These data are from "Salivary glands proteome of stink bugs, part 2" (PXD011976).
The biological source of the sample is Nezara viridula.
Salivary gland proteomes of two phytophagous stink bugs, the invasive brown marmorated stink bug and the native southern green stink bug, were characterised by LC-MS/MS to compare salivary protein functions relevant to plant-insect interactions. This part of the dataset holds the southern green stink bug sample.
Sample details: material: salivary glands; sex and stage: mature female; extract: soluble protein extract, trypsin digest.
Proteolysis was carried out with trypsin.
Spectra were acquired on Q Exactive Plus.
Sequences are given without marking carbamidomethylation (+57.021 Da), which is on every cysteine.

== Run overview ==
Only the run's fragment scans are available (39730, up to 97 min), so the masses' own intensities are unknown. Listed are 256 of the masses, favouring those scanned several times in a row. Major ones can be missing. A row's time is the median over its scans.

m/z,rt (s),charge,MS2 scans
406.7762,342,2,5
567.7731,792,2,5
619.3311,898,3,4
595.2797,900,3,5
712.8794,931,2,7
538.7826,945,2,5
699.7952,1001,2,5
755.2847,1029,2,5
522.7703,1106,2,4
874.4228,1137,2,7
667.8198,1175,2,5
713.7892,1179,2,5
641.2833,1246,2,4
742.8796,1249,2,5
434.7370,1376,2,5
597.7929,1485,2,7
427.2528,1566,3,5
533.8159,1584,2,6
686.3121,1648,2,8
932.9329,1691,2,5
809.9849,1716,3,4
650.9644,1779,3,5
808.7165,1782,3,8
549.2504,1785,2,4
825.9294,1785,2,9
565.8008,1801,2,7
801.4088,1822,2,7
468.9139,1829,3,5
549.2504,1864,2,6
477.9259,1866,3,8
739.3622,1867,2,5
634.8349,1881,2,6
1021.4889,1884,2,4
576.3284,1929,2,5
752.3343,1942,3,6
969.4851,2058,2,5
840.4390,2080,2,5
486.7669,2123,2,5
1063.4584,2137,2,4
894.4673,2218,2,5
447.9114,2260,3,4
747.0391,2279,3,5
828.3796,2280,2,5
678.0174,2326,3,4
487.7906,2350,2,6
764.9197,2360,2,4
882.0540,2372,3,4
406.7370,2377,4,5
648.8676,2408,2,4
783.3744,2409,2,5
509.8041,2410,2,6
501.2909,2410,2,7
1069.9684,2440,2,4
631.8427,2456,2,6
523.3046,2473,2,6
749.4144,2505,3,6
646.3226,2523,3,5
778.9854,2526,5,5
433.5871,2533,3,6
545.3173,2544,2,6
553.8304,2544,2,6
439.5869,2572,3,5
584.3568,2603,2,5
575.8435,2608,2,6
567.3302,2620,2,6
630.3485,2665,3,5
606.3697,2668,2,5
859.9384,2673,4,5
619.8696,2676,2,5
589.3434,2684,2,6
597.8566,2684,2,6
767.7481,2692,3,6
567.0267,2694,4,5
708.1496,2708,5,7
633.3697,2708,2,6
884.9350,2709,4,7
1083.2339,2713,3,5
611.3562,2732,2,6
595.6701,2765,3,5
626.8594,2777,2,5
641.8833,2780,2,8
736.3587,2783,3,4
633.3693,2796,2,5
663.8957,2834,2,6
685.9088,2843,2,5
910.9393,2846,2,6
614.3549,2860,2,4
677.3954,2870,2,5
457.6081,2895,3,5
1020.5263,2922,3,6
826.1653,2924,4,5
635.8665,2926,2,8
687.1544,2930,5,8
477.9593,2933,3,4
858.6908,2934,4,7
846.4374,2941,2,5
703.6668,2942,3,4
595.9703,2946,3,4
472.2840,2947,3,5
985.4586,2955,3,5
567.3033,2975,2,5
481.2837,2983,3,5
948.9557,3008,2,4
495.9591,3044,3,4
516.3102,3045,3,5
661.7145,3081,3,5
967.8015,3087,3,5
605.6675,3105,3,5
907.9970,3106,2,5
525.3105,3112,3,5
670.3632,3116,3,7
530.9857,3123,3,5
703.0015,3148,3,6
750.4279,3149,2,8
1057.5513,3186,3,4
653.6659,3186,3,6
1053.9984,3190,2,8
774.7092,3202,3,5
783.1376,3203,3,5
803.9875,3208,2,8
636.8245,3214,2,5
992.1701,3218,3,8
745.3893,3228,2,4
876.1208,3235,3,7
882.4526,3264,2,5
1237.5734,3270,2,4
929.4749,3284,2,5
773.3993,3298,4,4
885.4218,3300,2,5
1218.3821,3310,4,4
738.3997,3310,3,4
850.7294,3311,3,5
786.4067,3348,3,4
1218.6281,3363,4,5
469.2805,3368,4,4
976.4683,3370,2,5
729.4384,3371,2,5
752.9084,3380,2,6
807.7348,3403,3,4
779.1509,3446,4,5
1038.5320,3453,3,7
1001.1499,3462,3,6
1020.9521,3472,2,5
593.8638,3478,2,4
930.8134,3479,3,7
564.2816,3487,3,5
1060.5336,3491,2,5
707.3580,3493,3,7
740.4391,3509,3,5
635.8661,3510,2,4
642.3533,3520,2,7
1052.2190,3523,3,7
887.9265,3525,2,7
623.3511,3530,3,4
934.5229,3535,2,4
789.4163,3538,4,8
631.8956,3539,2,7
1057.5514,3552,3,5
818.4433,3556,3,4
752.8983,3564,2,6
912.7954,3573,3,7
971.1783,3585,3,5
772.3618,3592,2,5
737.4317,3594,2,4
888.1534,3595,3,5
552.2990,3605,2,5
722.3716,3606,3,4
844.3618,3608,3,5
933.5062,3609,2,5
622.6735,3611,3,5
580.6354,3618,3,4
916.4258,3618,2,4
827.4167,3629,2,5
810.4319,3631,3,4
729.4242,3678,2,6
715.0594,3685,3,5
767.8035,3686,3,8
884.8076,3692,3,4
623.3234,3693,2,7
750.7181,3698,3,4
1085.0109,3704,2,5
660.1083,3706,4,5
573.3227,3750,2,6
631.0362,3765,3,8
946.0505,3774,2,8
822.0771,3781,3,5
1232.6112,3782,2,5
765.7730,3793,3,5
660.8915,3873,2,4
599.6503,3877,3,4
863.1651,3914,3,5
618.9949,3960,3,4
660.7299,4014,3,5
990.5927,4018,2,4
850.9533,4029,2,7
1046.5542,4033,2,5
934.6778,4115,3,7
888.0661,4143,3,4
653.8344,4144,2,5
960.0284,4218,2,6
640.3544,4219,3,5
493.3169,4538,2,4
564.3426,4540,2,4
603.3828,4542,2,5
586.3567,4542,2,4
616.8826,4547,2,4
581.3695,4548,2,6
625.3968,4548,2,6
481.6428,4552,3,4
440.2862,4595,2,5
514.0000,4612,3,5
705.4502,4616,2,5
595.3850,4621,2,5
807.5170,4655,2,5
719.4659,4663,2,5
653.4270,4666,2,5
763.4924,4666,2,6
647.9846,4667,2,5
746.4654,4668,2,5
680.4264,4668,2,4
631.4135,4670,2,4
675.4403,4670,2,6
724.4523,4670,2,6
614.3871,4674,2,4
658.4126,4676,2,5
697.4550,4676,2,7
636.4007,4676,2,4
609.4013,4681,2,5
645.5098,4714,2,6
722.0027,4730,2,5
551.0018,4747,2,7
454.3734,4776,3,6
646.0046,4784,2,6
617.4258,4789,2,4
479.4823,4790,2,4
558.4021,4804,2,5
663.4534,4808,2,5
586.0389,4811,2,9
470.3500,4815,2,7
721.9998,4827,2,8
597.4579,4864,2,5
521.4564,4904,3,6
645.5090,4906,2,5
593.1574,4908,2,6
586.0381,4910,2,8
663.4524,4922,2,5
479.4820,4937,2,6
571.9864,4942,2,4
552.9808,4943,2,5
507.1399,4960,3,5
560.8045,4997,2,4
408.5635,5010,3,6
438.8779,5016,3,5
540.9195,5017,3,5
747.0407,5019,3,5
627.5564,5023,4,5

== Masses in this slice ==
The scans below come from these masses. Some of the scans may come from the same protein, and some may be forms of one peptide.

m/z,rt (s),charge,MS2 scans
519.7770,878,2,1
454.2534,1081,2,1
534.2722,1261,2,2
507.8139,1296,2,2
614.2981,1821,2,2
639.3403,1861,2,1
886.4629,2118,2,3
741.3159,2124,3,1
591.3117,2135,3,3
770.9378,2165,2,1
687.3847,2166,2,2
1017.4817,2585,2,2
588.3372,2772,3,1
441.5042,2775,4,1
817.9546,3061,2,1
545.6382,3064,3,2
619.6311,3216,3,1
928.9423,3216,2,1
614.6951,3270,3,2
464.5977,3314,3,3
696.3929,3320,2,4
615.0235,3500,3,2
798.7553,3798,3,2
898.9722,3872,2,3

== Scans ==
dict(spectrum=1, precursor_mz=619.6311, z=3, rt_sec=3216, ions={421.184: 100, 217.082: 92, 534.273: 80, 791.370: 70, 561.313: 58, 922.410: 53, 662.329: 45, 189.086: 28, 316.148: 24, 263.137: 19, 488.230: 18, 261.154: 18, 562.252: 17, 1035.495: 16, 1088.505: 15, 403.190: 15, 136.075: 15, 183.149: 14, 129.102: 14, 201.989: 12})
Top hit: SEVYLTELMEQICNK (high)
Source protein: DUF3456 domain-containing protein (NEZAVI_LOCUS12350, A0A9P0HJL0)
Ion assignments: 129.102: y(1)-H2O+; 136.075: immonium Y; 189.086: a(2)+; 217.082: b(2)+; 261.154: y(2)+; 263.137: internal-VY; 316.148: b(3)+; 421.184: y(3)+; 534.273: y(4)+; 662.329: y(5)+; 791.370: y(6)+; 922.410: y(7)+; 1035.495: y(8)+

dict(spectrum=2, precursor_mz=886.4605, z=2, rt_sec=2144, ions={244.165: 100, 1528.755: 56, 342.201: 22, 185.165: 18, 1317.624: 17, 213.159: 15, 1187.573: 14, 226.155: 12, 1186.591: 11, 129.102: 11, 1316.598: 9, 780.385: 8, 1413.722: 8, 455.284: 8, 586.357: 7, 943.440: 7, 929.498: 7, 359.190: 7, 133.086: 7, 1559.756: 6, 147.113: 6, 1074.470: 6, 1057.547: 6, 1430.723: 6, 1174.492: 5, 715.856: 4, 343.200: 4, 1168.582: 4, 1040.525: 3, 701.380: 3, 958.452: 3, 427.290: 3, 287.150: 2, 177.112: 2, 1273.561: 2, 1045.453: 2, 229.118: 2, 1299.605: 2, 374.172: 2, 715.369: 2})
Top hit: LVELMEQDIDKVDPK (high)
Source protein: DUF3456 domain-containing protein (NEZAVI_LOCUS12350, A0A9P0HJL0)
Ion assignments: 129.102: y(1)-H2O+; 147.113: y(1)+; 185.165: a(2)+; 213.159: b(2)+; 226.155: y(2)-H2O+; 229.118: internal-VE; 244.165: y(2)+; 342.201: b(3)+; 359.190: y(3)+; 374.172: internal-ELM; 427.290: a(4)+; 455.284: b(4)+; 586.357: y(5)+; 701.380: y(6)+; 715.369: b(6)+; 715.856: y(12)++; 780.385: y(13)++; 929.498: y(8)+; 958.452: b(8)+; 1040.525: y(9)-NH3+; 1057.547: y(9)+; 1168.582: y(10)-H2O+; 1186.591: y(10)+; 1299.605: y(11)-H2O+; 1317.624: y(11)+; 1413.722: b(12)+; 1430.723: y(12)+; 1528.755: b(13)+; 1559.756: y(13)+

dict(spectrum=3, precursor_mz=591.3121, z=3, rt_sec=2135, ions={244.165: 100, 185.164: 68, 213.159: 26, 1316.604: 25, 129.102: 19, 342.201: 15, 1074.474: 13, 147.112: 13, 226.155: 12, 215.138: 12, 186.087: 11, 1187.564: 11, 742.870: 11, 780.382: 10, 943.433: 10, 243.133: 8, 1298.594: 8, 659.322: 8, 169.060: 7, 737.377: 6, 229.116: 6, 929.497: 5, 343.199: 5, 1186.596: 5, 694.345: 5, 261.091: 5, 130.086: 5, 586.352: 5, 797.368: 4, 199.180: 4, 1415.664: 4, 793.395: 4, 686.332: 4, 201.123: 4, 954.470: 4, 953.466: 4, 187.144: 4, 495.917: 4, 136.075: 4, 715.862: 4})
Same neutral mass as scan 2, in a different charge state and at about the same time. Shared peaks include that scan's b(3)+, y(1)+, y(2)+, y(5)+, y(8)+, y(10)+, y(12)++ and y(13)++.
Top hit: LVELMEQDIDKVDPK (high)
Source protein: DUF3456 domain-containing protein (NEZAVI_LOCUS12350, A0A9P0HJL0)
Ion assignments: 129.102: y(1)-H2O+; 130.086: y(1)-NH3+; 147.112: y(1)+; 185.164: a(2)+; 201.123: internal-VE-CO; 213.159: b(2)+; 215.138: internal-EL-CO; 226.155: y(2)-H2O+; 229.116: internal-VE; 243.133: internal-EL; 244.165: y(2)+; 261.091: internal-ME; 342.201: b(3)+; 343.199: internal-DKV; 586.352: y(5)+; 659.322: y(11)++; 715.862: y(12)++; 780.382: y(13)++; 929.497: y(8)+; 1186.596: y(10)+

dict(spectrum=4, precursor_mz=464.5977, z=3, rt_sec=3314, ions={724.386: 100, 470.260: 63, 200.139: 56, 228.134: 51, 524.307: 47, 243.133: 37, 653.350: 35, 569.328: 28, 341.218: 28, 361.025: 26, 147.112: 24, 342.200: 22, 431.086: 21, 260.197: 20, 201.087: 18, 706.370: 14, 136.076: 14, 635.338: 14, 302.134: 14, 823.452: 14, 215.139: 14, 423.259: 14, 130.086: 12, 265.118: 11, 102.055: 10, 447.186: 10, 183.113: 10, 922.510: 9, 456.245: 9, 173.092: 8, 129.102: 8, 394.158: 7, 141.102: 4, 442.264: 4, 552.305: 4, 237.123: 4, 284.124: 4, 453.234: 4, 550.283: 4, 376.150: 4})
Top hit: NILEVVAETYIK (high)
Source protein: a variant or close relative of Neuropeptide (NEZAVI_LOCUS15863, A0A9P0HVU8)
Ion assignments: 102.055: immonium E; 129.102: y(1)-H2O+; 130.086: y(1)-NH3+; 136.076: immonium Y; 147.112: y(1)+; 173.092: internal-AE-CO; 200.139: a(2)+; 201.087: internal-AE; 215.139: internal-LE-CO; 228.134: b(2)+; 237.123: internal-TY-CO; 243.133: internal-LE; 260.197: y(2)+; 265.118: internal-TY; 284.124: internal-AET-H2O; 302.134: internal-AET; 341.218: b(3)+; 342.200: internal-LEV; 376.150: internal-ETY-H2O; 394.158: internal-ETY; 423.259: y(3)+; 442.264: a(4)+; 453.234: b(4)-NH3+; 470.260: b(4)+; 524.307: y(4)+; 552.305: b(5)-NH3+; 569.328: b(5)+; 635.338: y(5)-H2O+; 653.350: y(5)+; 706.370: y(6)-H2O+; 724.386: y(6)+; 823.452: y(7)+

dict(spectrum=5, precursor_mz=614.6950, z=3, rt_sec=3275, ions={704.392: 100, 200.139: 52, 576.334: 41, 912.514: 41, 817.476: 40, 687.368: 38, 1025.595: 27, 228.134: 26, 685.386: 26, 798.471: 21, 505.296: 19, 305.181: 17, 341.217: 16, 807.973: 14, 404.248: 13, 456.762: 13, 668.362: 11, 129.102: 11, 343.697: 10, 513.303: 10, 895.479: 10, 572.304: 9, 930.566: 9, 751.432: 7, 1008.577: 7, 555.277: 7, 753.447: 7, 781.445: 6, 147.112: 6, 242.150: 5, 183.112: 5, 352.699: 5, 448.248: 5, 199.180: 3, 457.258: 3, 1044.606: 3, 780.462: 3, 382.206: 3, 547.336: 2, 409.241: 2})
Top hit: NLIKESLNLIQATVGTK (high)
Source protein: a variant or close relative of Neuropeptide (NEZAVI_LOCUS15863, A0A9P0HVU8)
Ion assignments: 129.102: y(1)-H2O+; 147.112: y(1)+; 200.139: a(2)+; 228.134: b(2)+; 242.150: internal-IQ; 305.181: y(3)+; 341.217: b(3)+; 343.697: y(7)-H2O++; 352.699: y(7)++; 404.248: y(4)+; 409.241: y(8)++; 448.248: b(8)-NH3++; 456.762: b(8)++; 505.296: y(5)+; 513.303: b(9)++; 576.334: y(6)+; 668.362: b(6)-NH3+; 685.386: b(6)+; 687.368: y(7)-NH3+; 704.392: y(7)+; 751.432: y(14)++; 780.462: b(7)-H2O+; 781.445: b(7)-NH3+; 798.471: b(7)+; 807.973: y(15)++; 817.476: y(8)+; 895.479: b(8)-NH3+; 912.514: b(8)+; 930.566: y(9)+; 1008.577: b(9)-NH3+; 1025.595: b(9)+; 1044.606: y(10)+

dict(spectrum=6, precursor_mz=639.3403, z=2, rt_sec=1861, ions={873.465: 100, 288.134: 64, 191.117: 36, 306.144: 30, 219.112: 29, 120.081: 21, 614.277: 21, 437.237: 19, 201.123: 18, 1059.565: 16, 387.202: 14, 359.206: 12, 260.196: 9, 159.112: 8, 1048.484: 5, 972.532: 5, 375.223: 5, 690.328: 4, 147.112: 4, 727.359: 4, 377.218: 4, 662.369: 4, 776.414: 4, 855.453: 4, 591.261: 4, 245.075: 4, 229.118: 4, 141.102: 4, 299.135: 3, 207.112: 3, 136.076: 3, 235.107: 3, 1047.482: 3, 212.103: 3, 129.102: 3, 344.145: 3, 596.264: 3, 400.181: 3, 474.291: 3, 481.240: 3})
Top hit: AFSVPNSTVDIK (high)
Source protein: DUF3456 domain-containing protein (NEZAVI_LOCUS12350, A0A9P0HJL0)
Ion assignments: 120.081: immonium F; 129.102: y(1)-H2O+; 147.112: y(1)+; 191.117: a(2)+; 201.123: internal-TV; 207.112: internal-FS-CO; 212.103: internal-PN; 219.112: b(2)+; 229.118: internal-DI; 235.107: internal-FS; 260.196: y(2)+; 288.134: b(3)-H2O+; 299.135: internal-PNS; 306.144: b(3)+; 375.223: y(3)+; 387.202: b(4)-H2O+; 400.181: internal-PNST; 437.237: y(8)++; 474.291: y(4)+; 614.277: internal-PNSTVD; 662.369: y(6)+; 776.414: y(7)+; 855.453: y(8)-H2O+; 873.465: y(8)+; 972.532: y(9)+; 1059.565: y(10)+

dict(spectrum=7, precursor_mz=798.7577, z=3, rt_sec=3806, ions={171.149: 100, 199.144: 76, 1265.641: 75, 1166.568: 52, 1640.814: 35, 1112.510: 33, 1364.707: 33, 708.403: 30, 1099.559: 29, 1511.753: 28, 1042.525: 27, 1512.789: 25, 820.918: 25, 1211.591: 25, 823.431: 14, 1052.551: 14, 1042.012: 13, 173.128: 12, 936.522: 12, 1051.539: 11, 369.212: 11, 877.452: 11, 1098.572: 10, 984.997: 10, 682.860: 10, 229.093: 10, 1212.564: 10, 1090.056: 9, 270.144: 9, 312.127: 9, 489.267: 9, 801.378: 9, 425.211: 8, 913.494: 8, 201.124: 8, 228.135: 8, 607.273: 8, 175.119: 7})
Top hit: VVINNTIEFVVDDIDYELKR (high)
Source protein: a variant or close relative of Neuropeptide (NEZAVI_LOCUS15863, A0A9P0HVU8)
Ion assignments: 171.149: a(2)+; 175.119: y(1)+; 199.144: b(2)+; 228.135: internal-IN; 229.093: internal-NN; 489.267: internal-IEFV; 682.860: y(11)++; 708.403: y(5)+; 820.918: y(13)++; 823.431: y(6)+; 877.452: y(14)++; 936.522: y(7)+; 984.997: y(16)++; 1042.012: y(17)++; 1051.539: y(8)+; 1052.551: y(8)+ 13C; 1090.056: y(18)-NH3++; 1098.572: y(18)++; 1166.568: y(9)+; 1265.641: y(10)+; 1364.707: y(11)+; 1640.814: y(13)+

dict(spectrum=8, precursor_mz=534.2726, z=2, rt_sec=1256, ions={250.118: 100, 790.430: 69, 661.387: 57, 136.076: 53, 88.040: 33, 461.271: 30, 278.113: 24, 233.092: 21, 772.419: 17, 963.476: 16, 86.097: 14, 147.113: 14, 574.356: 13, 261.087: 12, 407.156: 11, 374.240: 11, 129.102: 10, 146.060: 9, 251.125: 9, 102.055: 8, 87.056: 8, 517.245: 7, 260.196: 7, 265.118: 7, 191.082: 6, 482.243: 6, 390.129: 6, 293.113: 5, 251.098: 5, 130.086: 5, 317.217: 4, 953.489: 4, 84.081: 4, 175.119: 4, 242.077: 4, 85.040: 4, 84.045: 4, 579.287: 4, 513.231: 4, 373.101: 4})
Top hit: NYESISGGIK (high)
Source protein: a variant or close relative of Neuropeptide (NEZAVI_LOCUS15863, A0A9P0HVU8)
Ion assignments: 84.045: immonium E-H2O; 84.081: immonium K-NH3; 86.097: immonium L/I; 87.056: a(1)+; 102.055: immonium E; 129.102: y(1)-H2O+; 130.086: y(1)-NH3+; 136.076: immonium Y; 147.113: y(1)+; 250.118: a(2)+; 260.196: y(2)+; 261.087: b(2)-NH3+; 265.118: internal-YE-CO; 278.113: b(2)+; 293.113: internal-YE; 317.217: y(3)+; 374.240: y(4)+; 390.129: b(3)-NH3+; 407.156: b(3)+; 461.271: y(5)+; 574.356: y(6)+; 661.387: y(7)+; 772.419: y(8)-H2O+; 790.430: y(8)+; 953.489: y(9)+

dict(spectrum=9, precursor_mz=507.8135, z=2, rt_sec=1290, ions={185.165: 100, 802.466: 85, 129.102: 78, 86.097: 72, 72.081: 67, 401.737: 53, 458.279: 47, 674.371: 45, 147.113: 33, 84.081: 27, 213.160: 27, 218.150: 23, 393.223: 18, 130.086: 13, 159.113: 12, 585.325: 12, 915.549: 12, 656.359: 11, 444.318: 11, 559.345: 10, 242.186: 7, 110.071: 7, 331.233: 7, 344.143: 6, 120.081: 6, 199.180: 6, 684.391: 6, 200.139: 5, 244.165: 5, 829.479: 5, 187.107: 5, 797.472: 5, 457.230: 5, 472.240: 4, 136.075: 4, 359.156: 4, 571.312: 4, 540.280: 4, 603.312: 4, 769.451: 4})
Top hit: VLKDDLLAK (high)
Source protein: a variant or close relative of Neuropeptide (NEZAVI_LOCUS15863, A0A9P0HVU8)
Ion assignments: 72.081: immonium V; 84.081: immonium K-NH3; 86.097: immonium L/I; 129.102: y(1)-H2O+; 130.086: y(1)-NH3+; 147.113: y(1)+; 185.165: a(2)+; 200.139: y(2)-H2O+; 213.160: b(2)+; 218.150: y(2)+; 242.186: internal-LK; 331.233: y(3)+; 344.143: internal-DDL; 359.156: internal-KDD; 393.223: y(7)-NH3++; 401.737: y(7)++; 444.318: y(4)+; 457.230: internal-DDLL; 458.279: y(8)++; 472.240: internal-LKDD; 559.345: y(5)+; 571.312: b(5)+; 656.359: y(6)-H2O+; 674.371: y(6)+; 684.391: b(6)+; 797.472: b(7)+; 802.466: y(7)+; 915.549: y(8)+

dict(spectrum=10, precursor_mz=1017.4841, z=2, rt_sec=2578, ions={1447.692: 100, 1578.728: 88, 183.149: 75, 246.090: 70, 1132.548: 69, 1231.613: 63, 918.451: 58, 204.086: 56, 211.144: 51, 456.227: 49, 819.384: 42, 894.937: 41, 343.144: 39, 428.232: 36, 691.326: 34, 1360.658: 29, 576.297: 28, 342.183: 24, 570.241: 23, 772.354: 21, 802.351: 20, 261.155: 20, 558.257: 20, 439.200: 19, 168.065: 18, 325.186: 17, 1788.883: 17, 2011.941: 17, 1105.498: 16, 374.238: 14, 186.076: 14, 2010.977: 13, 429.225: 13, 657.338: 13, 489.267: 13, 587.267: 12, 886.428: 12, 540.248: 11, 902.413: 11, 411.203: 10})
Top hit: MNPIMSEVDVVQDSDLNK (high)
Source protein: DUF3456 domain-containing protein (NEZAVI_LOCUS12350, A0A9P0HJL0)
Ion assignments: 183.149: internal-PI-CO; 211.144: internal-PI; 246.090: b(2)+; 261.155: y(2)+; 325.186: internal-NPI; 342.183: internal-PIM; 343.144: b(3)+; 374.238: y(3)+; 428.232: a(4)+; 439.200: b(4)-NH3+; 456.227: b(4)+; 489.267: y(4)+; 558.257: internal-PIMSE; 570.241: b(5)-NH3+; 576.297: y(5)+; 587.267: b(5)+; 691.326: y(6)+; 802.351: y(7)-NH3+; 819.384: y(7)+; 886.428: y(16)-NH3++; 894.937: y(16)++; 902.413: b(8)+; 918.451: y(8)+; 1132.548: y(10)+; 1231.613: y(11)+; 1360.658: y(12)+; 1447.692: y(13)+; 1578.728: y(14)+

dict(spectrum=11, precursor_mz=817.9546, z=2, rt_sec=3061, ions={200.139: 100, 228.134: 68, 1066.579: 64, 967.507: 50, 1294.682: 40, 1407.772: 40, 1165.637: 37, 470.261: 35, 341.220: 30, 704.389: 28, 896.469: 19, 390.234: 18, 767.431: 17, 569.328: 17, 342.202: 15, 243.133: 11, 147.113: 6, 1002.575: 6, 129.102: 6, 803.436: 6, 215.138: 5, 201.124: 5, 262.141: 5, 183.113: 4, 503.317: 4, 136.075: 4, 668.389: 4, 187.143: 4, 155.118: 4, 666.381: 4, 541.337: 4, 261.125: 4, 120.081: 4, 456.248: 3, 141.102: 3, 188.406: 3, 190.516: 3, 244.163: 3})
Relative to scan 4, the neutral mass is about 243.12 Da heavier. The peaks in common include that scan's b(2)+, b(3)+, b(4)+, b(5)+ and y(1)+. Shifted by that mass: that scan's y(2)+ to 503.317 (y(4)+ here), y(3)+ to 666.381 (y(5)+ here), y(4)+ to 767.431 (y(6)+ here), y(5)+ to 896.469 (y(7)+ here), y(6)+ to 967.507 (y(8)+ here).
Top hit: NILEVVAETYIKDK (high)
Source protein: a variant or close relative of Neuropeptide (NEZAVI_LOCUS15863, A0A9P0HVU8)
Ion assignments: 129.102: y(1)-H2O+; 136.075: immonium Y; 147.113: y(1)+; 200.139: a(2)+; 215.138: internal-LE-CO; 228.134: b(2)+; 243.133: internal-LE; 262.141: y(2)+; 341.220: b(3)+; 342.202: internal-LEV; 390.234: y(3)+; 470.261: b(4)+; 503.317: y(4)+; 541.337: a(5)+; 569.328: b(5)+; 666.381: y(5)+; 668.389: b(6)+; 704.389: y(12)++; 767.431: y(6)+; 896.469: y(7)+; 967.507: y(8)+; 1066.579: y(9)+; 1165.637: y(10)+; 1294.682: y(11)+; 1407.772: y(12)+

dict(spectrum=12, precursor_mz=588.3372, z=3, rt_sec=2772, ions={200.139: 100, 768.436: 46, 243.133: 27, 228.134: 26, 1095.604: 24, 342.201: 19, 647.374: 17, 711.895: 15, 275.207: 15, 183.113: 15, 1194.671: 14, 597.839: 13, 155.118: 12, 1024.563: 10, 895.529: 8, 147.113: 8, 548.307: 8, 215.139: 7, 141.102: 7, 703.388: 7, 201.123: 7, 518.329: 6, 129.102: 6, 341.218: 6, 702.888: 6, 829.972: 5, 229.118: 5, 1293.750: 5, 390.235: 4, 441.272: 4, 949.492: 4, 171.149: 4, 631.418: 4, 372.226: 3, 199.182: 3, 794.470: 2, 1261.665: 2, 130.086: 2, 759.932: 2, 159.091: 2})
Against scan 11, this peptide measures about 128.10 Da heavier. Shared peaks include that scan's b(2)+, b(3)+ and y(1)+. Shifted by that mass: that scan's y(2)+ to 390.235 (y(3)+ here), y(3)+ to 518.329 (y(4)+ here), y(4)+ to 631.418 (y(5)+ here), y(5)+ to 794.470 (y(6)+ here), y(6)+ to 895.529 (y(7)+ here).
Top hit: NILEVVAETYIKDKK (high)
Source protein: a variant or close relative of Neuropeptide (NEZAVI_LOCUS15863, A0A9P0HVU8)
Ion assignments: 129.102: y(1)-H2O+; 130.086: y(1)-NH3+; 147.113: y(1)+; 200.139: a(2)+; 201.123: internal-EV-CO; 215.139: internal-LE-CO; 228.134: b(2)+; 229.118: internal-EV; 243.133: internal-LE; 275.207: y(2)+; 341.218: b(3)+; 342.201: internal-LEV; 372.226: y(3)-H2O+; 390.235: y(3)+; 441.272: internal-LEVV; 518.329: y(4)+; 548.307: y(9)++; 597.839: y(10)++; 631.418: y(5)+; 647.374: y(11)++; 702.888: y(12)-H2O++; 703.388: y(12)-NH3++; 711.895: y(12)++; 768.436: y(13)++; 794.470: y(6)+; 895.529: y(7)+; 1024.563: y(8)+; 1095.604: y(9)+; 1194.671: y(10)+; 1293.750: y(11)+

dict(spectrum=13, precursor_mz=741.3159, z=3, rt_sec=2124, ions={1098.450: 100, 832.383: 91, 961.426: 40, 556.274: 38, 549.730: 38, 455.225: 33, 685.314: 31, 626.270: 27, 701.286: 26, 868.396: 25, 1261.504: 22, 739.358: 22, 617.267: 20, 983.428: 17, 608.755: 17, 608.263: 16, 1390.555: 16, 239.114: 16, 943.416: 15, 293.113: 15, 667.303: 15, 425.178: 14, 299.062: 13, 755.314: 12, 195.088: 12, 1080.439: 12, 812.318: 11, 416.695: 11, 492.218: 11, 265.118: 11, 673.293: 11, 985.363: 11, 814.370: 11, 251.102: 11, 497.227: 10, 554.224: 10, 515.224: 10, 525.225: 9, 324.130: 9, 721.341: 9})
Top hit: LCNHTLEDDYEFETHGEL (high)
Source protein: DUF3456 domain-containing protein (NEZAVI_LOCUS12350, A0A9P0HJL0)
Ion assignments: 195.088: internal-HG; 239.114: internal-HT; 265.118: internal-YE-CO; 293.113: internal-YE; 324.130: internal-HGE; 416.695: y(7)++; 425.178: internal-ETHG; 455.225: y(4)+; 492.218: b(8)++; 497.227: a(4)+; 515.224: internal-FETH; 525.225: b(4)+; 549.730: b(9)++; 556.274: y(5)+; 608.263: b(5)-H2O+; 626.270: b(5)+; 667.303: y(6)-H2O+; 685.314: y(6)+; 721.341: b(6)-H2O+; 739.358: b(6)+; 814.370: y(7)-H2O+; 832.383: y(7)+; 868.396: b(7)+; 943.416: y(8)-H2O+; 961.426: y(8)+; 983.428: b(8)+; 1080.439: b(9)-H2O+; 1098.450: b(9)+; 1261.504: b(10)+; 1390.555: b(11)+

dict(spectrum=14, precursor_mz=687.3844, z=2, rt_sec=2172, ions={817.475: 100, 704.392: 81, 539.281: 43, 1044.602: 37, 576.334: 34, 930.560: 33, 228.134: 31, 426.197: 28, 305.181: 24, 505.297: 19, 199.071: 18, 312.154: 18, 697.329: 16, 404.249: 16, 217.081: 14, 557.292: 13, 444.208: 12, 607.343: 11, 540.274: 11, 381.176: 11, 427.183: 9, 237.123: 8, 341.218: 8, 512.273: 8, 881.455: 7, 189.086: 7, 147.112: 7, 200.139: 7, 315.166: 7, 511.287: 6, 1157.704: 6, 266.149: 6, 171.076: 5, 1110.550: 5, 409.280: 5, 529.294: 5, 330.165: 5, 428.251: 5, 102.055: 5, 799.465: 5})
Against scan 5, this peptide measures about 468.31 Da lighter. Shared peaks include scan 5's y(3)+, y(4)+, y(5)+, y(6)+, y(7)+, y(8)+, y(9)+ and y(10)+. Shifted by that mass: scan 5's b(6)+ to 217.081 (b(2)+ here), b(7)+ to 330.165 (b(3)+ here), b(8)+ to 444.208 (b(4)+ here), b(9)+ to 557.292 (b(5)+ here).
Top hit: ESLNLIQATVGTK (high)
Source protein: a variant or close relative of Neuropeptide (NEZAVI_LOCUS15863, A0A9P0HVU8)
Ion assignments: 102.055: a(1)+; 147.112: y(1)+; 189.086: a(2)+; 199.071: b(2)-H2O+; 200.139: internal-LN-CO; 217.081: b(2)+; 228.134: internal-LN; 305.181: y(3)+; 312.154: b(3)-H2O+; 315.166: internal-SLN; 330.165: b(3)+; 341.218: internal-LNL; 404.249: y(4)+; 426.197: b(4)-H2O+; 427.183: b(4)-NH3+; 428.251: internal-SLNL; 444.208: b(4)+; 505.297: y(5)+; 529.294: a(5)+; 539.281: b(5)-H2O+; 557.292: b(5)+; 576.334: y(6)+; 704.392: y(7)+; 799.465: y(8)-H2O+; 817.475: y(8)+; 930.560: y(9)+; 1044.602: y(10)+

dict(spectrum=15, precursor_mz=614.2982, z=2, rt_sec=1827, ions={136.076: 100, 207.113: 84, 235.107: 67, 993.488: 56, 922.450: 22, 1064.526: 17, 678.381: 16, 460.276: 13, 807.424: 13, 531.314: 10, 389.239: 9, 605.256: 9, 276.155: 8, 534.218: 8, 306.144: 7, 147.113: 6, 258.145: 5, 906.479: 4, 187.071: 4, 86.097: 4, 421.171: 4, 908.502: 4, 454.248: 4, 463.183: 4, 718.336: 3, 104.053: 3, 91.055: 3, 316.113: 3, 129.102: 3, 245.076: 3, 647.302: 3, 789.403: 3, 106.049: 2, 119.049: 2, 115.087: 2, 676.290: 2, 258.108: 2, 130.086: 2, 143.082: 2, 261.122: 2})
Top hit: YAADEFAAIEK (high)
Source protein: a variant or close relative of Neuropeptide (NEZAVI_LOCUS15863, A0A9P0HVU8)
Ion assignments: 86.097: immonium L/I; 115.087: internal-AA-CO; 129.102: y(1)-H2O+; 130.086: y(1)-NH3+; 136.076: immonium Y; 143.082: internal-AA; 147.113: y(1)+; 187.071: internal-AD; 207.113: a(2)+; 235.107: b(2)+; 245.076: internal-DE; 258.108: internal-AAD; 258.145: y(2)-H2O+; 276.155: y(2)+; 306.144: b(3)+; 316.113: internal-ADE; 389.239: y(3)+; 421.171: b(4)+; 460.276: y(4)+; 463.183: internal-ADEF; 531.314: y(5)+; 678.381: y(6)+; 807.424: y(7)+; 922.450: y(8)+; 993.488: y(9)+; 1064.526: y(10)+

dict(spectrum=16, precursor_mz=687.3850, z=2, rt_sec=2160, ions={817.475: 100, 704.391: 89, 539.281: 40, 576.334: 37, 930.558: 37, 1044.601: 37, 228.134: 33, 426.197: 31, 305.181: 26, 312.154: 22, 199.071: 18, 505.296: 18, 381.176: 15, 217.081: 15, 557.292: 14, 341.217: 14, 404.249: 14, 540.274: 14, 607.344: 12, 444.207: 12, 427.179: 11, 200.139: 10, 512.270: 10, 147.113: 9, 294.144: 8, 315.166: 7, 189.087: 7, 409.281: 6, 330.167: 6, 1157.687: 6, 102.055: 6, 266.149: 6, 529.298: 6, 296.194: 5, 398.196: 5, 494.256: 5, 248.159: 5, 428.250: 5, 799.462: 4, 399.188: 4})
Same precursor as scan 14 and at about the same time. Shared peaks include that scan's y(3)+, y(4)+, y(5)+, y(6)+, y(7)+, y(8)+, y(9)+ and y(10)+.
Top hit: ESLNLIQATVGTK (high)
Source protein: a variant or close relative of Neuropeptide (NEZAVI_LOCUS15863, A0A9P0HVU8)
Ion assignments: 102.055: a(1)+; 147.113: y(1)+; 189.087: a(2)+; 199.071: b(2)-H2O+; 200.139: internal-LN-CO; 217.081: b(2)+; 228.134: internal-LN; 248.159: y(2)+; 305.181: y(3)+; 312.154: b(3)-H2O+; 315.166: internal-SLN; 330.167: b(3)+; 341.217: internal-LNL; 404.249: y(4)+; 426.197: b(4)-H2O+; 427.179: b(4)-NH3+; 428.250: internal-SLNL; 444.207: b(4)+; 505.296: y(5)+; 529.298: a(5)+; 539.281: b(5)-H2O+; 557.292: b(5)+; 576.334: y(6)+; 704.391: y(7)+; 799.462: y(8)-H2O+; 817.475: y(8)+; 930.558: y(9)+; 1044.601: y(10)+; 1157.687: y(11)+

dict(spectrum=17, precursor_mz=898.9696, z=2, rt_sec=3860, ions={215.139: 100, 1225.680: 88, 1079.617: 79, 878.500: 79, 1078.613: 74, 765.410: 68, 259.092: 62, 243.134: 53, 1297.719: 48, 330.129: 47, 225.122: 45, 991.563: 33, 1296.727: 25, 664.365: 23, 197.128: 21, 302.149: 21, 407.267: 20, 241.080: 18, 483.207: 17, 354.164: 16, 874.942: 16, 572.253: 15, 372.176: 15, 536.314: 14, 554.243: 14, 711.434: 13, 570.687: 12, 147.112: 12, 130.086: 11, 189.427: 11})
Top hit: EIEEAFSILTQEFLK (high)
Source protein: a variant or close relative of Neuropeptide (NEZAVI_LOCUS15863, A0A9P0HVU8)
Ion assignments: 130.086: y(1)-NH3+; 147.112: y(1)+; 215.139: a(2)+; 225.122: b(2)-H2O+; 241.080: internal-EE-H2O; 243.134: b(2)+; 259.092: internal-EE; 330.129: internal-EEA; 354.164: b(3)-H2O+; 372.176: b(3)+; 407.267: y(3)+; 483.207: b(4)-H2O+; 536.314: y(4)+; 554.243: b(5)-H2O+; 572.253: b(5)+; 664.365: y(5)+; 765.410: y(6)+; 878.500: y(7)+; 991.563: y(8)+; 1078.613: y(9)+; 1079.617: y(9)+ 13C; 1225.680: y(10)+; 1296.727: y(11)+

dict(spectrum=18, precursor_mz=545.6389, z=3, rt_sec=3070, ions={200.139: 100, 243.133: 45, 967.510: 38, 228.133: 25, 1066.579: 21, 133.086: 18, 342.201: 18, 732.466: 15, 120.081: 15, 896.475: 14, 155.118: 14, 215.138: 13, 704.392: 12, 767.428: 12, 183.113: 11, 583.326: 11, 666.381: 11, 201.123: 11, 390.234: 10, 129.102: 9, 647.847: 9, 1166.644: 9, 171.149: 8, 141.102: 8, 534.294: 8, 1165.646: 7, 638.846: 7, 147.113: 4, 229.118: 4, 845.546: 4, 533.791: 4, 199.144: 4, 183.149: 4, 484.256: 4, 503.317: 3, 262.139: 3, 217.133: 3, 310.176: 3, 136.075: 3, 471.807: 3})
Same neutral mass as scan 11, in a different charge state and at about the same time. The peaks in common include that scan's y(4)+, y(5)+, y(6)+, y(7)+, y(8)+, y(9)+, y(10)+ and y(12)++.
Top hit: NILEVVAETYIKDK (high)
Source protein: a variant or close relative of Neuropeptide (NEZAVI_LOCUS15863, A0A9P0HVU8)
Ion assignments: 129.102: y(1)-H2O+; 136.075: immonium Y; 147.113: y(1)+; 171.149: internal-VV-CO; 199.144: internal-VV; 200.139: a(2)+; 201.123: internal-EV-CO; 215.138: internal-LE-CO; 228.133: b(2)+; 229.118: internal-EV; 243.133: internal-LE; 262.139: y(2)+; 342.201: internal-LEV; 390.234: y(3)+; 484.256: y(8)++; 503.317: y(4)+; 533.791: y(9)++; 583.326: y(10)++; 638.846: y(11)-H2O++; 647.847: y(11)++; 666.381: y(5)+; 704.392: y(12)++; 767.428: y(6)+; 896.475: y(7)+; 967.510: y(8)+; 1066.579: y(9)+; 1165.646: y(10)+; 1166.644: y(10)+ 13C

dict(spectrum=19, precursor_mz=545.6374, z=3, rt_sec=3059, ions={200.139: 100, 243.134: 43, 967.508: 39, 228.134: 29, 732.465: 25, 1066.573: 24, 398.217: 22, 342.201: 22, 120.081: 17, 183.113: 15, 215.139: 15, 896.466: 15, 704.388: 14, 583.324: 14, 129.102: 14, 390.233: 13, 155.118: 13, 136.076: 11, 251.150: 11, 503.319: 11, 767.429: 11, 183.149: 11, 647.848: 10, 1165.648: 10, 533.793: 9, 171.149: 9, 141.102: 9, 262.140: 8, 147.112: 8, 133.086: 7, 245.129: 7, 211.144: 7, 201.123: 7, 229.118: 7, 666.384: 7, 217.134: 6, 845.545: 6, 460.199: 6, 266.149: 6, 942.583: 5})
The same neutral mass as scan 11, in a different charge state and at about the same time. Shared peaks include that scan's y(4)+, y(5)+, y(6)+, y(7)+, y(8)+, y(9)+, y(10)+ and y(12)++.
Top hit: NILEVVAETYIKDK (high)
Source protein: a variant or close relative of Neuropeptide (NEZAVI_LOCUS15863, A0A9P0HVU8)
Ion assignments: 129.102: y(1)-H2O+; 136.076: immonium Y; 147.112: y(1)+; 200.139: a(2)+; 201.123: internal-EV-CO; 215.139: internal-LE-CO; 228.134: b(2)+; 229.118: internal-EV; 243.134: internal-LE; 262.140: y(2)+; 342.201: internal-LEV; 390.233: y(3)+; 503.319: y(4)+; 533.793: y(9)++; 583.324: y(10)++; 647.848: y(11)++; 666.384: y(5)+; 704.388: y(12)++; 767.429: y(6)+; 896.466: y(7)+; 967.508: y(8)+; 1066.573: y(9)+; 1165.648: y(10)+

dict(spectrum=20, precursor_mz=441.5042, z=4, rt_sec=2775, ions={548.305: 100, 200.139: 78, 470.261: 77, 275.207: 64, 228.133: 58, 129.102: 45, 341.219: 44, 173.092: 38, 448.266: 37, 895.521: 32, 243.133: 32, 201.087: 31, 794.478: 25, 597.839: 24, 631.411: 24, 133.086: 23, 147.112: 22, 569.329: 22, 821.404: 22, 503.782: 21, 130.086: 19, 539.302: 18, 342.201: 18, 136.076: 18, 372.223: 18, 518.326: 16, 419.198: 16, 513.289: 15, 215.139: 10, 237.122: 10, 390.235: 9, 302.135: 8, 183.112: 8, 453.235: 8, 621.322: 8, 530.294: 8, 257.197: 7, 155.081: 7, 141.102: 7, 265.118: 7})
Same neutral mass as scan 12, at another charge and at about the same time. The peaks in common include scan 12's y(2)+, y(3)+, y(4)+, y(5)+, y(6)+, y(7)+, y(9)++ and y(10)++.
Top hit: NILEVVAETYIKDKK (high)
Source protein: a variant or close relative of Neuropeptide (NEZAVI_LOCUS15863, A0A9P0HVU8)
Ion assignments: 129.102: y(1)-H2O+; 130.086: y(1)-NH3+; 136.076: immonium Y; 147.112: y(1)+; 173.092: internal-AE-CO; 200.139: a(2)+; 201.087: internal-AE; 215.139: internal-LE-CO; 228.133: b(2)+; 237.122: internal-TY-CO; 243.133: internal-LE; 257.197: y(2)-H2O+; 265.118: internal-TY; 275.207: y(2)+; 302.135: internal-AET; 341.219: b(3)+; 342.201: internal-LEV; 372.223: y(3)-H2O+; 390.235: y(3)+; 448.266: y(7)++; 453.235: b(4)-NH3+; 470.261: b(4)+; 503.782: y(8)-H2O++; 518.326: y(4)+; 539.302: y(9)-H2O++; 548.305: y(9)++; 569.329: b(5)+; 597.839: y(10)++; 631.411: y(5)+; 794.478: y(6)+; 895.521: y(7)+

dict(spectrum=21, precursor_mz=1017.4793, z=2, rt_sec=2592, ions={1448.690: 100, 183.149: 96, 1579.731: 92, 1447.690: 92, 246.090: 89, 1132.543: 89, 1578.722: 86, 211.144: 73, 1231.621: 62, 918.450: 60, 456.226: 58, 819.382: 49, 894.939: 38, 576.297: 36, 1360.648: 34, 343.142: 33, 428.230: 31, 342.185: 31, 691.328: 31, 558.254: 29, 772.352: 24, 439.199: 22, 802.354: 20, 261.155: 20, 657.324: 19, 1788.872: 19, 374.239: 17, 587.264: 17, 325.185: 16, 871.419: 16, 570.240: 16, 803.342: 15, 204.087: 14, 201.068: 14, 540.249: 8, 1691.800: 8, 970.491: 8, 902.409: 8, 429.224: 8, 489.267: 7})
Same precursor as scan 10 and at about the same time. Shared peaks include scan 10's y(7)+, y(8)+, y(10)+, y(11)+, y(12)+, y(13)+, y(14)+ and y(16)++.
Top hit: MNPIMSEVDVVQDSDLNK (high)
Source protein: DUF3456 domain-containing protein (NEZAVI_LOCUS12350, A0A9P0HJL0)
Ion assignments: 183.149: internal-PI-CO; 211.144: internal-PI; 246.090: b(2)+; 261.155: y(2)+; 325.185: internal-NPI; 342.185: internal-PIM; 343.142: b(3)+; 374.239: y(3)+; 428.230: a(4)+; 439.199: b(4)-NH3+; 456.226: b(4)+; 489.267: y(4)+; 558.254: internal-PIMSE; 570.240: b(5)-NH3+; 576.297: y(5)+; 587.264: b(5)+; 657.324: internal-PIMSEV; 691.328: y(6)+; 802.354: y(7)-NH3+; 803.342: b(7)+; 819.382: y(7)+; 894.939: y(16)++; 902.409: b(8)+; 918.450: y(8)+; 1132.543: y(10)+; 1231.621: y(11)+; 1360.648: y(12)+; 1447.690: y(13)+; 1448.690: y(13)+ 13C; 1578.722: y(14)+; 1579.731: y(14)+ 13C; 1691.800: y(15)+; 1788.872: y(16)+

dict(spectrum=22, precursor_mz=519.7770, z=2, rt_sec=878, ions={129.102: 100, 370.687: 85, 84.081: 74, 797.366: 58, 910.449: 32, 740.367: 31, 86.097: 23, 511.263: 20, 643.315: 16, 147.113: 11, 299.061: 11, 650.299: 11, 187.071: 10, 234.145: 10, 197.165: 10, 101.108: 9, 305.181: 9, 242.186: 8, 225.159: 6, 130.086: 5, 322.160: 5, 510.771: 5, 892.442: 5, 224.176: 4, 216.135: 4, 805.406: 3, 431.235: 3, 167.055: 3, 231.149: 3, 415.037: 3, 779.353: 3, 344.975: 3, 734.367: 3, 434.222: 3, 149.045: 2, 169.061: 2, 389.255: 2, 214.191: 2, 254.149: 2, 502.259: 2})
Top hit: KLFESEASK (high)
Source protein: a variant or close relative of Neuropeptide (NEZAVI_LOCUS15863, A0A9P0HVU8)
Ion assignments: 84.081: immonium K-NH3; 86.097: immonium L/I; 101.108: a(1)+; 129.102: y(1)-H2O+; 130.086: y(1)-NH3+; 147.113: y(1)+; 214.191: a(2)+; 216.135: y(2)-H2O+; 224.176: b(2)-H2O+; 225.159: b(2)-NH3+; 234.145: y(2)+; 242.186: b(2)+; 305.181: y(3)+; 389.255: b(3)+; 434.222: y(4)+; 510.771: p-H2O++; 511.263: p-NH3++; 650.299: y(6)+; 734.367: b(6)+; 779.353: y(7)-H2O+; 797.366: y(7)+; 805.406: b(7)+; 892.442: b(8)+; 910.449: y(8)+

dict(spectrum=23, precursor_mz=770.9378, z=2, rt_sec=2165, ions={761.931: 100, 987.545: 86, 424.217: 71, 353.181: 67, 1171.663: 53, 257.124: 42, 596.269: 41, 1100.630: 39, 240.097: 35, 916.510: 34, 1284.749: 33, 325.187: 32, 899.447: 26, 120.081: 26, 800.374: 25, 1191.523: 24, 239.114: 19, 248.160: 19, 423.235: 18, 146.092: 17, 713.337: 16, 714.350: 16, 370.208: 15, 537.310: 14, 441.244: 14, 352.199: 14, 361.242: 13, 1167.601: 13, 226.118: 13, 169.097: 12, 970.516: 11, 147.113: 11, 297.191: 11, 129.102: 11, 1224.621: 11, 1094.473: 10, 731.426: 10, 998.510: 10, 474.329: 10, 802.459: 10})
Top hit: QQIAIANAQELITK (high)
Source protein: Mitochondrial import inner membrane translocase subunit (NEZAVI_LOCUS14148, A0A9P0HNS6)
Ion assignments: 129.102: y(1)-H2O+; 147.113: y(1)+; 239.114: b(2)-H2O+; 240.097: b(2)-NH3+; 248.160: y(2)+; 257.124: b(2)+; 352.199: b(3)-H2O+; 353.181: b(3)-NH3+; 361.242: y(3)+; 370.208: b(3)+; 423.235: b(4)-H2O+; 424.217: b(4)-NH3+; 441.244: b(4)+; 474.329: y(4)+; 731.426: y(6)+; 761.931: p-H2O++; 802.459: y(7)+; 916.510: y(8)+; 970.516: y(9)-NH3+; 987.545: y(9)+; 1100.630: y(10)+; 1171.663: y(11)+; 1284.749: y(12)+

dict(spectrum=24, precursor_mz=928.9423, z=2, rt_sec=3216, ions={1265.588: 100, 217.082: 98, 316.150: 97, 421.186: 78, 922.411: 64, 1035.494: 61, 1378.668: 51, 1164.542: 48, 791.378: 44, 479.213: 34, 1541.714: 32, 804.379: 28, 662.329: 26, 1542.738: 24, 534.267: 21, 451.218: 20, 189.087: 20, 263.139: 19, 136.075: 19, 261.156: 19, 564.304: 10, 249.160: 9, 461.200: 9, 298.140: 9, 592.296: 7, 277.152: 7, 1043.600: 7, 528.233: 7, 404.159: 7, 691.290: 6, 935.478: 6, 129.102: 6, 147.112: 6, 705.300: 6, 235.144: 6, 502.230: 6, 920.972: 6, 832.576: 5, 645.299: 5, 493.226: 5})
The same neutral mass as scan 1, at another charge and at about the same time. The peaks in common include that scan's b(3)+, y(2)+, y(3)+, y(4)+, y(5)+, y(6)+, y(7)+ and y(8)+.
Top hit: SEVYLTELMEQICNK (high)
Source protein: DUF3456 domain-containing protein (NEZAVI_LOCUS12350, A0A9P0HJL0)
Ion assignments: 129.102: y(1)-H2O+; 136.075: immonium Y; 147.112: y(1)+; 189.087: a(2)+; 217.082: b(2)+; 235.144: internal-VY-CO; 249.160: internal-YL-CO; 261.156: y(2)+; 263.139: internal-VY; 277.152: internal-YL; 298.140: b(3)-H2O+; 316.150: b(3)+; 404.159: y(3)-NH3+; 421.186: y(3)+; 451.218: a(4)+; 461.200: b(4)-H2O+; 479.213: b(4)+; 502.230: internal-LMEQ; 534.267: y(4)+; 564.304: a(5)+; 592.296: b(5)+; 645.299: y(5)-NH3+; 662.329: y(5)+; 791.378: y(6)+; 804.379: b(7)-H2O+; 922.411: y(7)+; 935.478: b(8)+; 1035.494: y(8)+; 1164.542: y(9)+; 1265.588: y(10)+; 1378.668: y(11)+

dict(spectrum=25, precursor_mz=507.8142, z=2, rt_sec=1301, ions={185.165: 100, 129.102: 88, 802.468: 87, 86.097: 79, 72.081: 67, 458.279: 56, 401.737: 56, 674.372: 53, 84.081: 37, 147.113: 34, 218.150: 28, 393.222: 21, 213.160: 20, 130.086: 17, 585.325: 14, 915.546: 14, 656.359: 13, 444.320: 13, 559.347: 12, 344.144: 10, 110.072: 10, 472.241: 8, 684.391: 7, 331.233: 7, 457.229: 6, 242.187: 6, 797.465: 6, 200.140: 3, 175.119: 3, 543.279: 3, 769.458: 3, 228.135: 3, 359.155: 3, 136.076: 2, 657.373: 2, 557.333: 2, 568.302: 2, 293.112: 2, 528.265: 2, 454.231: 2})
Same precursor as scan 9 and at about the same time. Recurring here: scan 9's y(3)+, y(4)+, y(5)+, y(6)+, y(7)+, y(7)++, y(8)+ and y(8)++.
Top hit: VLKDDLLAK (high)
Source protein: a variant or close relative of Neuropeptide (NEZAVI_LOCUS15863, A0A9P0HVU8)
Ion assignments: 72.081: immonium V; 84.081: immonium K-NH3; 86.097: immonium L/I; 129.102: y(1)-H2O+; 130.086: y(1)-NH3+; 147.113: y(1)+; 185.165: a(2)+; 200.140: y(2)-H2O+; 213.160: b(2)+; 218.150: y(2)+; 242.187: internal-LK; 331.233: y(3)+; 344.144: internal-DDL; 359.155: internal-KDD; 393.222: y(7)-NH3++; 401.737: y(7)++; 444.320: y(4)+; 457.229: internal-DDLL; 458.279: y(8)++; 472.241: internal-LKDD; 559.347: y(5)+; 656.359: y(6)-H2O+; 674.372: y(6)+; 684.391: b(6)+; 802.468: y(7)+; 915.546: y(8)+

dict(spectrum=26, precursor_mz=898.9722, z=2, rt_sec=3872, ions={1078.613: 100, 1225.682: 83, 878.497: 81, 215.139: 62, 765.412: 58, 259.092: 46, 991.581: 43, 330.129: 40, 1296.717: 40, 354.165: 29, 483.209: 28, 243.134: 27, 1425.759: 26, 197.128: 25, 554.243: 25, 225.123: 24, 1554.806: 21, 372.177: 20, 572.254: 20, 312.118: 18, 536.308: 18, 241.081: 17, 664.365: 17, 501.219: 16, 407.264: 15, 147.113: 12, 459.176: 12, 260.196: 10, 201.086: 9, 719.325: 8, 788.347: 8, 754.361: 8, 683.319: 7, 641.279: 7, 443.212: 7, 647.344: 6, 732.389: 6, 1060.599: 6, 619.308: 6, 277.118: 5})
Same precursor as scan 17 and at about the same time. Shared peaks include that scan's y(4)+, y(5)+, y(6)+, y(7)+, y(8)+, y(9)+, y(10)+ and y(11)+.
Top hit: EIEEAFSILTQEFLK (high)
Source protein: a variant or close relative of Neuropeptide (NEZAVI_LOCUS15863, A0A9P0HVU8)
Ion assignments: 147.113: y(1)+; 201.086: internal-EA; 215.139: a(2)+; 225.123: b(2)-H2O+; 241.081: internal-EE-H2O; 243.134: b(2)+; 259.092: internal-EE; 260.196: y(2)+; 277.118: internal-EF; 312.118: internal-EEA-H2O; 330.129: internal-EEA; 354.165: b(3)-H2O+; 372.177: b(3)+; 407.264: y(3)+; 443.212: internal-IEEA; 483.209: b(4)-H2O+; 501.219: b(4)+; 536.308: y(4)+; 554.243: b(5)-H2O+; 572.254: b(5)+; 647.344: y(5)-NH3+; 664.365: y(5)+; 719.325: b(6)+; 765.412: y(6)+; 788.347: b(7)-H2O+; 878.497: y(7)+; 991.581: y(8)+; 1060.599: y(9)-H2O+; 1078.613: y(9)+; 1225.682: y(10)+; 1296.717: y(11)+; 1425.759: y(12)+; 1554.806: y(13)+

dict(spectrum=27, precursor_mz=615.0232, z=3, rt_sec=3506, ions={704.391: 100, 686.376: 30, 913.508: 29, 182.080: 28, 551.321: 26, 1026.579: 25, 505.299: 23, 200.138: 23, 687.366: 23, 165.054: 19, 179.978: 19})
Against scan 5, the neutral mass is about 0.98 Da heavier. Shared peaks include scan 5's y(5)+ and y(7)+. Shifted by that mass: that scan's b(6)+ to 686.376, b(8)+ to 913.508, b(9)+ to 1026.579.
Top hit: N(deam)LIKESLNLIQATVGTK (medium) / NLIKESLN(deam)LIQATVGTK (very low)
The site of the modification is ambiguous.
Source protein: a variant or close relative of Neuropeptide (NEZAVI_LOCUS15863, A0A9P0HVU8)
Ion assignments (top candidate): 505.299: y(5)+; 686.376: b(6)+; 687.366: y(7)-NH3+; 704.391: y(7)+; 913.508: b(8)+; 1026.579: b(9)+

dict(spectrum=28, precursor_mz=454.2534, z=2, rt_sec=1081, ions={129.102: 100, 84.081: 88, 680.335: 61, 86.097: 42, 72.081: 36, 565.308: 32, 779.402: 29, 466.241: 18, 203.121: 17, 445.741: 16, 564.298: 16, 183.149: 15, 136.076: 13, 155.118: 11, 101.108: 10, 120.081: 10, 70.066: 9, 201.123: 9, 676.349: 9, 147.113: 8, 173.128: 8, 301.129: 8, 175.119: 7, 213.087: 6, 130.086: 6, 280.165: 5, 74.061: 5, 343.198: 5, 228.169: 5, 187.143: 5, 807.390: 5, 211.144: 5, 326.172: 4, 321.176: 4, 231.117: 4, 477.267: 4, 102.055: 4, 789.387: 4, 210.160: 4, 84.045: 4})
Top hit: KVDVGSFR (high)
Source protein: DUF3456 domain-containing protein (NEZAVI_LOCUS12350, A0A9P0HJL0)
Ion assignments: 72.081: immonium V; 84.081: immonium K-NH3; 101.108: a(1)+; 120.081: immonium F; 175.119: y(1)+; 210.160: b(2)-H2O+; 211.144: b(2)-NH3+; 228.169: b(2)+; 326.172: b(3)-NH3+; 343.198: b(3)+; 445.741: p-NH3++; 466.241: y(4)+; 565.308: y(5)+; 680.335: y(6)+; 779.402: y(7)+

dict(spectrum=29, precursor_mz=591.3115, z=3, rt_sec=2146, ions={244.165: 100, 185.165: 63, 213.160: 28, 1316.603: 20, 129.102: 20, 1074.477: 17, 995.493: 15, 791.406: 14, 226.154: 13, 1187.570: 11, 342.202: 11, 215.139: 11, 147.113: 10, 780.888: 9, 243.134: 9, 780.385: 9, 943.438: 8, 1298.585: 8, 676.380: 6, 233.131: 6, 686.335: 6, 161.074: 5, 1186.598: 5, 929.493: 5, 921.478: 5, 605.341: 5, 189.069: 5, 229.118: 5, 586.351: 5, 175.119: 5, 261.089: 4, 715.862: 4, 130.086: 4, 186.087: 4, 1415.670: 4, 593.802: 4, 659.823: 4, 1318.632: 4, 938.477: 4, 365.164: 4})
The same precursor as scan 3 and at about the same time. Recurring here: scan 3's b(3)+, y(1)+, y(2)+, y(5)+, y(8)+, y(10)+, y(12)++ and y(13)++.
Top hit: LVELMEQDIDKVDPK (high)
Source protein: DUF3456 domain-containing protein (NEZAVI_LOCUS12350, A0A9P0HJL0)
Ion assignments: 129.102: y(1)-H2O+; 130.086: y(1)-NH3+; 147.113: y(1)+; 185.165: a(2)+; 213.160: b(2)+; 215.139: internal-EL-CO; 226.154: y(2)-H2O+; 229.118: internal-VE; 243.134: internal-EL; 244.165: y(2)+; 261.089: internal-ME; 342.202: b(3)+; 586.351: y(5)+; 593.802: y(10)++; 715.862: y(12)++; 780.385: y(13)++; 780.888: y(13)++ 13C; 929.493: y(8)+; 1186.598: y(10)+
Likely interfering peptide: GMGFDATVMVR, charge 2, m/z 592.28; its peaks: 175.119: y(1)+; 189.069: b(2)+; 605.341: y(5)+; 676.380: y(6)+; 791.406: y(7)+; 938.477: y(8)+; 995.493: y(9)+

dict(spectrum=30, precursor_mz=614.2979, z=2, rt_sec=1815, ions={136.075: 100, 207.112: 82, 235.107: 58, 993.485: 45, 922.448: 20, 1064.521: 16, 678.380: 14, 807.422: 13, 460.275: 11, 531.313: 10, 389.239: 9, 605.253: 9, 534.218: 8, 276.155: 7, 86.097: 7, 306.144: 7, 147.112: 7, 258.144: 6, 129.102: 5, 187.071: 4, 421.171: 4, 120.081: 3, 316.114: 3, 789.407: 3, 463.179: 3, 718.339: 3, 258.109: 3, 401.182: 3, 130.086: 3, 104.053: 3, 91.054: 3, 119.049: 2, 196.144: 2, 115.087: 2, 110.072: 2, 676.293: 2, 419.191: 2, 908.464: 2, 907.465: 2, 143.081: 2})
The same precursor as scan 15 and at about the same time. Recurring here: scan 15's y(3)+, y(4)+, y(5)+, y(6)+, y(7)+, y(8)+, y(9)+ and y(10)+.
Top hit: YAADEFAAIEK (high)
Source protein: a variant or close relative of Neuropeptide (NEZAVI_LOCUS15863, A0A9P0HVU8)
Ion assignments: 86.097: immonium L/I; 115.087: internal-AA-CO; 120.081: immonium F; 129.102: y(1)-H2O+; 130.086: y(1)-NH3+; 136.075: immonium Y; 143.081: internal-AA; 147.112: y(1)+; 187.071: internal-AD; 207.112: a(2)+; 235.107: b(2)+; 258.109: internal-AAD; 258.144: y(2)-H2O+; 276.155: y(2)+; 306.144: b(3)+; 316.114: internal-ADE; 389.239: y(3)+; 419.191: internal-EFAA; 421.171: b(4)+; 460.275: y(4)+; 463.179: internal-ADEF; 531.313: y(5)+; 678.380: y(6)+; 789.407: y(7)-H2O+; 807.422: y(7)+; 922.448: y(8)+; 993.485: y(9)+; 1064.521: y(10)+

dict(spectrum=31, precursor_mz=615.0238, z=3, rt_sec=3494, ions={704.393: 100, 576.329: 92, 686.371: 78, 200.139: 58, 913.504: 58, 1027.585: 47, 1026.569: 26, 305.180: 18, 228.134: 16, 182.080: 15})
Against scan 5, the neutral mass is about 0.99 Da heavier. Shared peaks include that scan's b(2)+, y(3)+, y(6)+ and y(7)+. Shifted by that mass: scan 5's b(8)+ to 913.504, b(9)+ to 1026.569.
Top hit: NLIKESLN(deam)LIQATVGTK (low) / N(deam)LIKESLNLIQATVGTK (very low)
The site of the modification is ambiguous.
Source protein: a variant or close relative of Neuropeptide (NEZAVI_LOCUS15863, A0A9P0HVU8), if the peptide is right
Ion assignments (top candidate): 200.139: a(2)+; 228.134: b(2)+; 305.180: y(3)+; 576.329: y(6)+; 686.371: y(7)-H2O+; 704.393: y(7)+; 913.504: b(8)+; 1026.569: b(9)+; 1027.585: y(10)-H2O+

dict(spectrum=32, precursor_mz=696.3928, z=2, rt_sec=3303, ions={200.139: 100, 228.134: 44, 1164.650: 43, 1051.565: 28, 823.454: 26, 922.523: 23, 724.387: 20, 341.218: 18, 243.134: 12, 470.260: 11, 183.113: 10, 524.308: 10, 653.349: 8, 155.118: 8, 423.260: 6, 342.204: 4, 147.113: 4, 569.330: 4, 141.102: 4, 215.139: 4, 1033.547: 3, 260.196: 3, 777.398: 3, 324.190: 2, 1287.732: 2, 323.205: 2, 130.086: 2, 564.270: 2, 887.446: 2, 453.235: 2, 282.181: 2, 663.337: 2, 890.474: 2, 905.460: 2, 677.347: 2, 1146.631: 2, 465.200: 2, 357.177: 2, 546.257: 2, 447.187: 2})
The same neutral mass as scan 4, in a different charge state and at about the same time. The peaks in common include scan 4's b(5)+, y(1)+, y(2)+, y(3)+, y(4)+, y(5)+, y(6)+ and y(7)+.
Top hit: NILEVVAETYIK (high)
Source protein: a variant or close relative of Neuropeptide (NEZAVI_LOCUS15863, A0A9P0HVU8)
Ion assignments: 130.086: y(1)-NH3+; 147.113: y(1)+; 200.139: a(2)+; 215.139: internal-LE-CO; 228.134: b(2)+; 243.134: internal-LE; 260.196: y(2)+; 323.205: b(3)-H2O+; 324.190: b(3)-NH3+; 341.218: b(3)+; 342.204: internal-LEV; 423.260: y(3)+; 453.235: b(4)-NH3+; 465.200: internal-AETY; 470.260: b(4)+; 524.308: y(4)+; 569.330: b(5)+; 653.349: y(5)+; 724.387: y(6)+; 823.454: y(7)+; 922.523: y(8)+; 1033.547: y(9)-H2O+; 1051.565: y(9)+; 1146.631: y(10)-H2O+; 1164.650: y(10)+

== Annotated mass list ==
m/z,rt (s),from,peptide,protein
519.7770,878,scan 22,KLFESEASK,a variant or close relative of Neuropeptide (A0A9P0HVU8)
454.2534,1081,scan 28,KVDVGSFR,DUF3456 domain-containing protein (A0A9P0HJL0)
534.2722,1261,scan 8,NYESISGGIK,a variant or close relative of Neuropeptide (A0A9P0HVU8)
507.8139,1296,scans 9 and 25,VLKDDLLAK,a variant or close relative of Neuropeptide (A0A9P0HVU8)
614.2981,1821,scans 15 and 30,YAADEFAAIEK,a variant or close relative of Neuropeptide (A0A9P0HVU8)
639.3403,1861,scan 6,AFSVPNSTVDIK,DUF3456 domain-containing protein (A0A9P0HJL0)
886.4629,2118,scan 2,LVELMEQDIDKVDPK,DUF3456 domain-containing protein (A0A9P0HJL0)
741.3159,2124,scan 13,LCNHTLEDDYEFETHGEL,DUF3456 domain-containing protein (A0A9P0HJL0)
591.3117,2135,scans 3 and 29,LVELMEQDIDKVDPK,DUF3456 domain-containing protein (A0A9P0HJL0)
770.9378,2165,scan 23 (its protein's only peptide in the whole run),QQIAIANAQELITK,Mitochondrial import inner membrane translocase subunit (A0A9P0HNS6) (rests on one peptide)
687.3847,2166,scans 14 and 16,ESLNLIQATVGTK,a variant or close relative of Neuropeptide (A0A9P0HVU8)
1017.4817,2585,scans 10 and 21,MNPIMSEVDVVQDSDLNK,DUF3456 domain-containing protein (A0A9P0HJL0)
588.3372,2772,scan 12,NILEVVAETYIKDKK,a variant or close relative of Neuropeptide (A0A9P0HVU8)
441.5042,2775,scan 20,NILEVVAETYIKDKK,a variant or close relative of Neuropeptide (A0A9P0HVU8)
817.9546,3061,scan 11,NILEVVAETYIKDK,a variant or close relative of Neuropeptide (A0A9P0HVU8)
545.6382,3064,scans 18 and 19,NILEVVAETYIKDK,a variant or close relative of Neuropeptide (A0A9P0HVU8)
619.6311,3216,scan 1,SEVYLTELMEQICNK,DUF3456 domain-containing protein (A0A9P0HJL0)
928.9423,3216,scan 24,SEVYLTELMEQICNK,DUF3456 domain-containing protein (A0A9P0HJL0)
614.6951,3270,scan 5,NLIKESLNLIQATVGTK,a variant or close relative of Neuropeptide (A0A9P0HVU8)
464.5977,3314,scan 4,NILEVVAETYIK,a variant or close relative of Neuropeptide (A0A9P0HVU8)
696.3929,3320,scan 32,NILEVVAETYIK,a variant or close relative of Neuropeptide (A0A9P0HVU8)
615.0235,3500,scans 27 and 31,N(deam)LIKESLNLIQATVGTK (site uncertain),a variant or close relative of Neuropeptide (A0A9P0HVU8)
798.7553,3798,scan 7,VVINNTIEFVVDDIDYELKR,a variant or close relative of Neuropeptide (A0A9P0HVU8)
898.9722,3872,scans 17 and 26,EIEEAFSILTQEFLK,a variant or close relative of Neuropeptide (A0A9P0HVU8)

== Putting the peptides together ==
- Scans 1, 2, 3, 6, 10, 13, 21, 24, 28 and 29: 6 peptides of DUF3456 domain-containing protein (NEZAVI_LOCUS12350, A0A9P0HJL0). These scans cover residues 57-71, 73-80, 97-111, 138-155, 175-186 and 194-211 of its 211 residues.
- Scans 4, 5, 7, 8, 9, 11, 12, 14, 15, 16, 17, 18, 19, 20, 22, 25, 26, 27, 30 and 32: 11 peptides of Neuropeptide (NEZAVI_LOCUS15863, A0A9P0HVU8) or of its close relatives. Scan 31 may belong here too.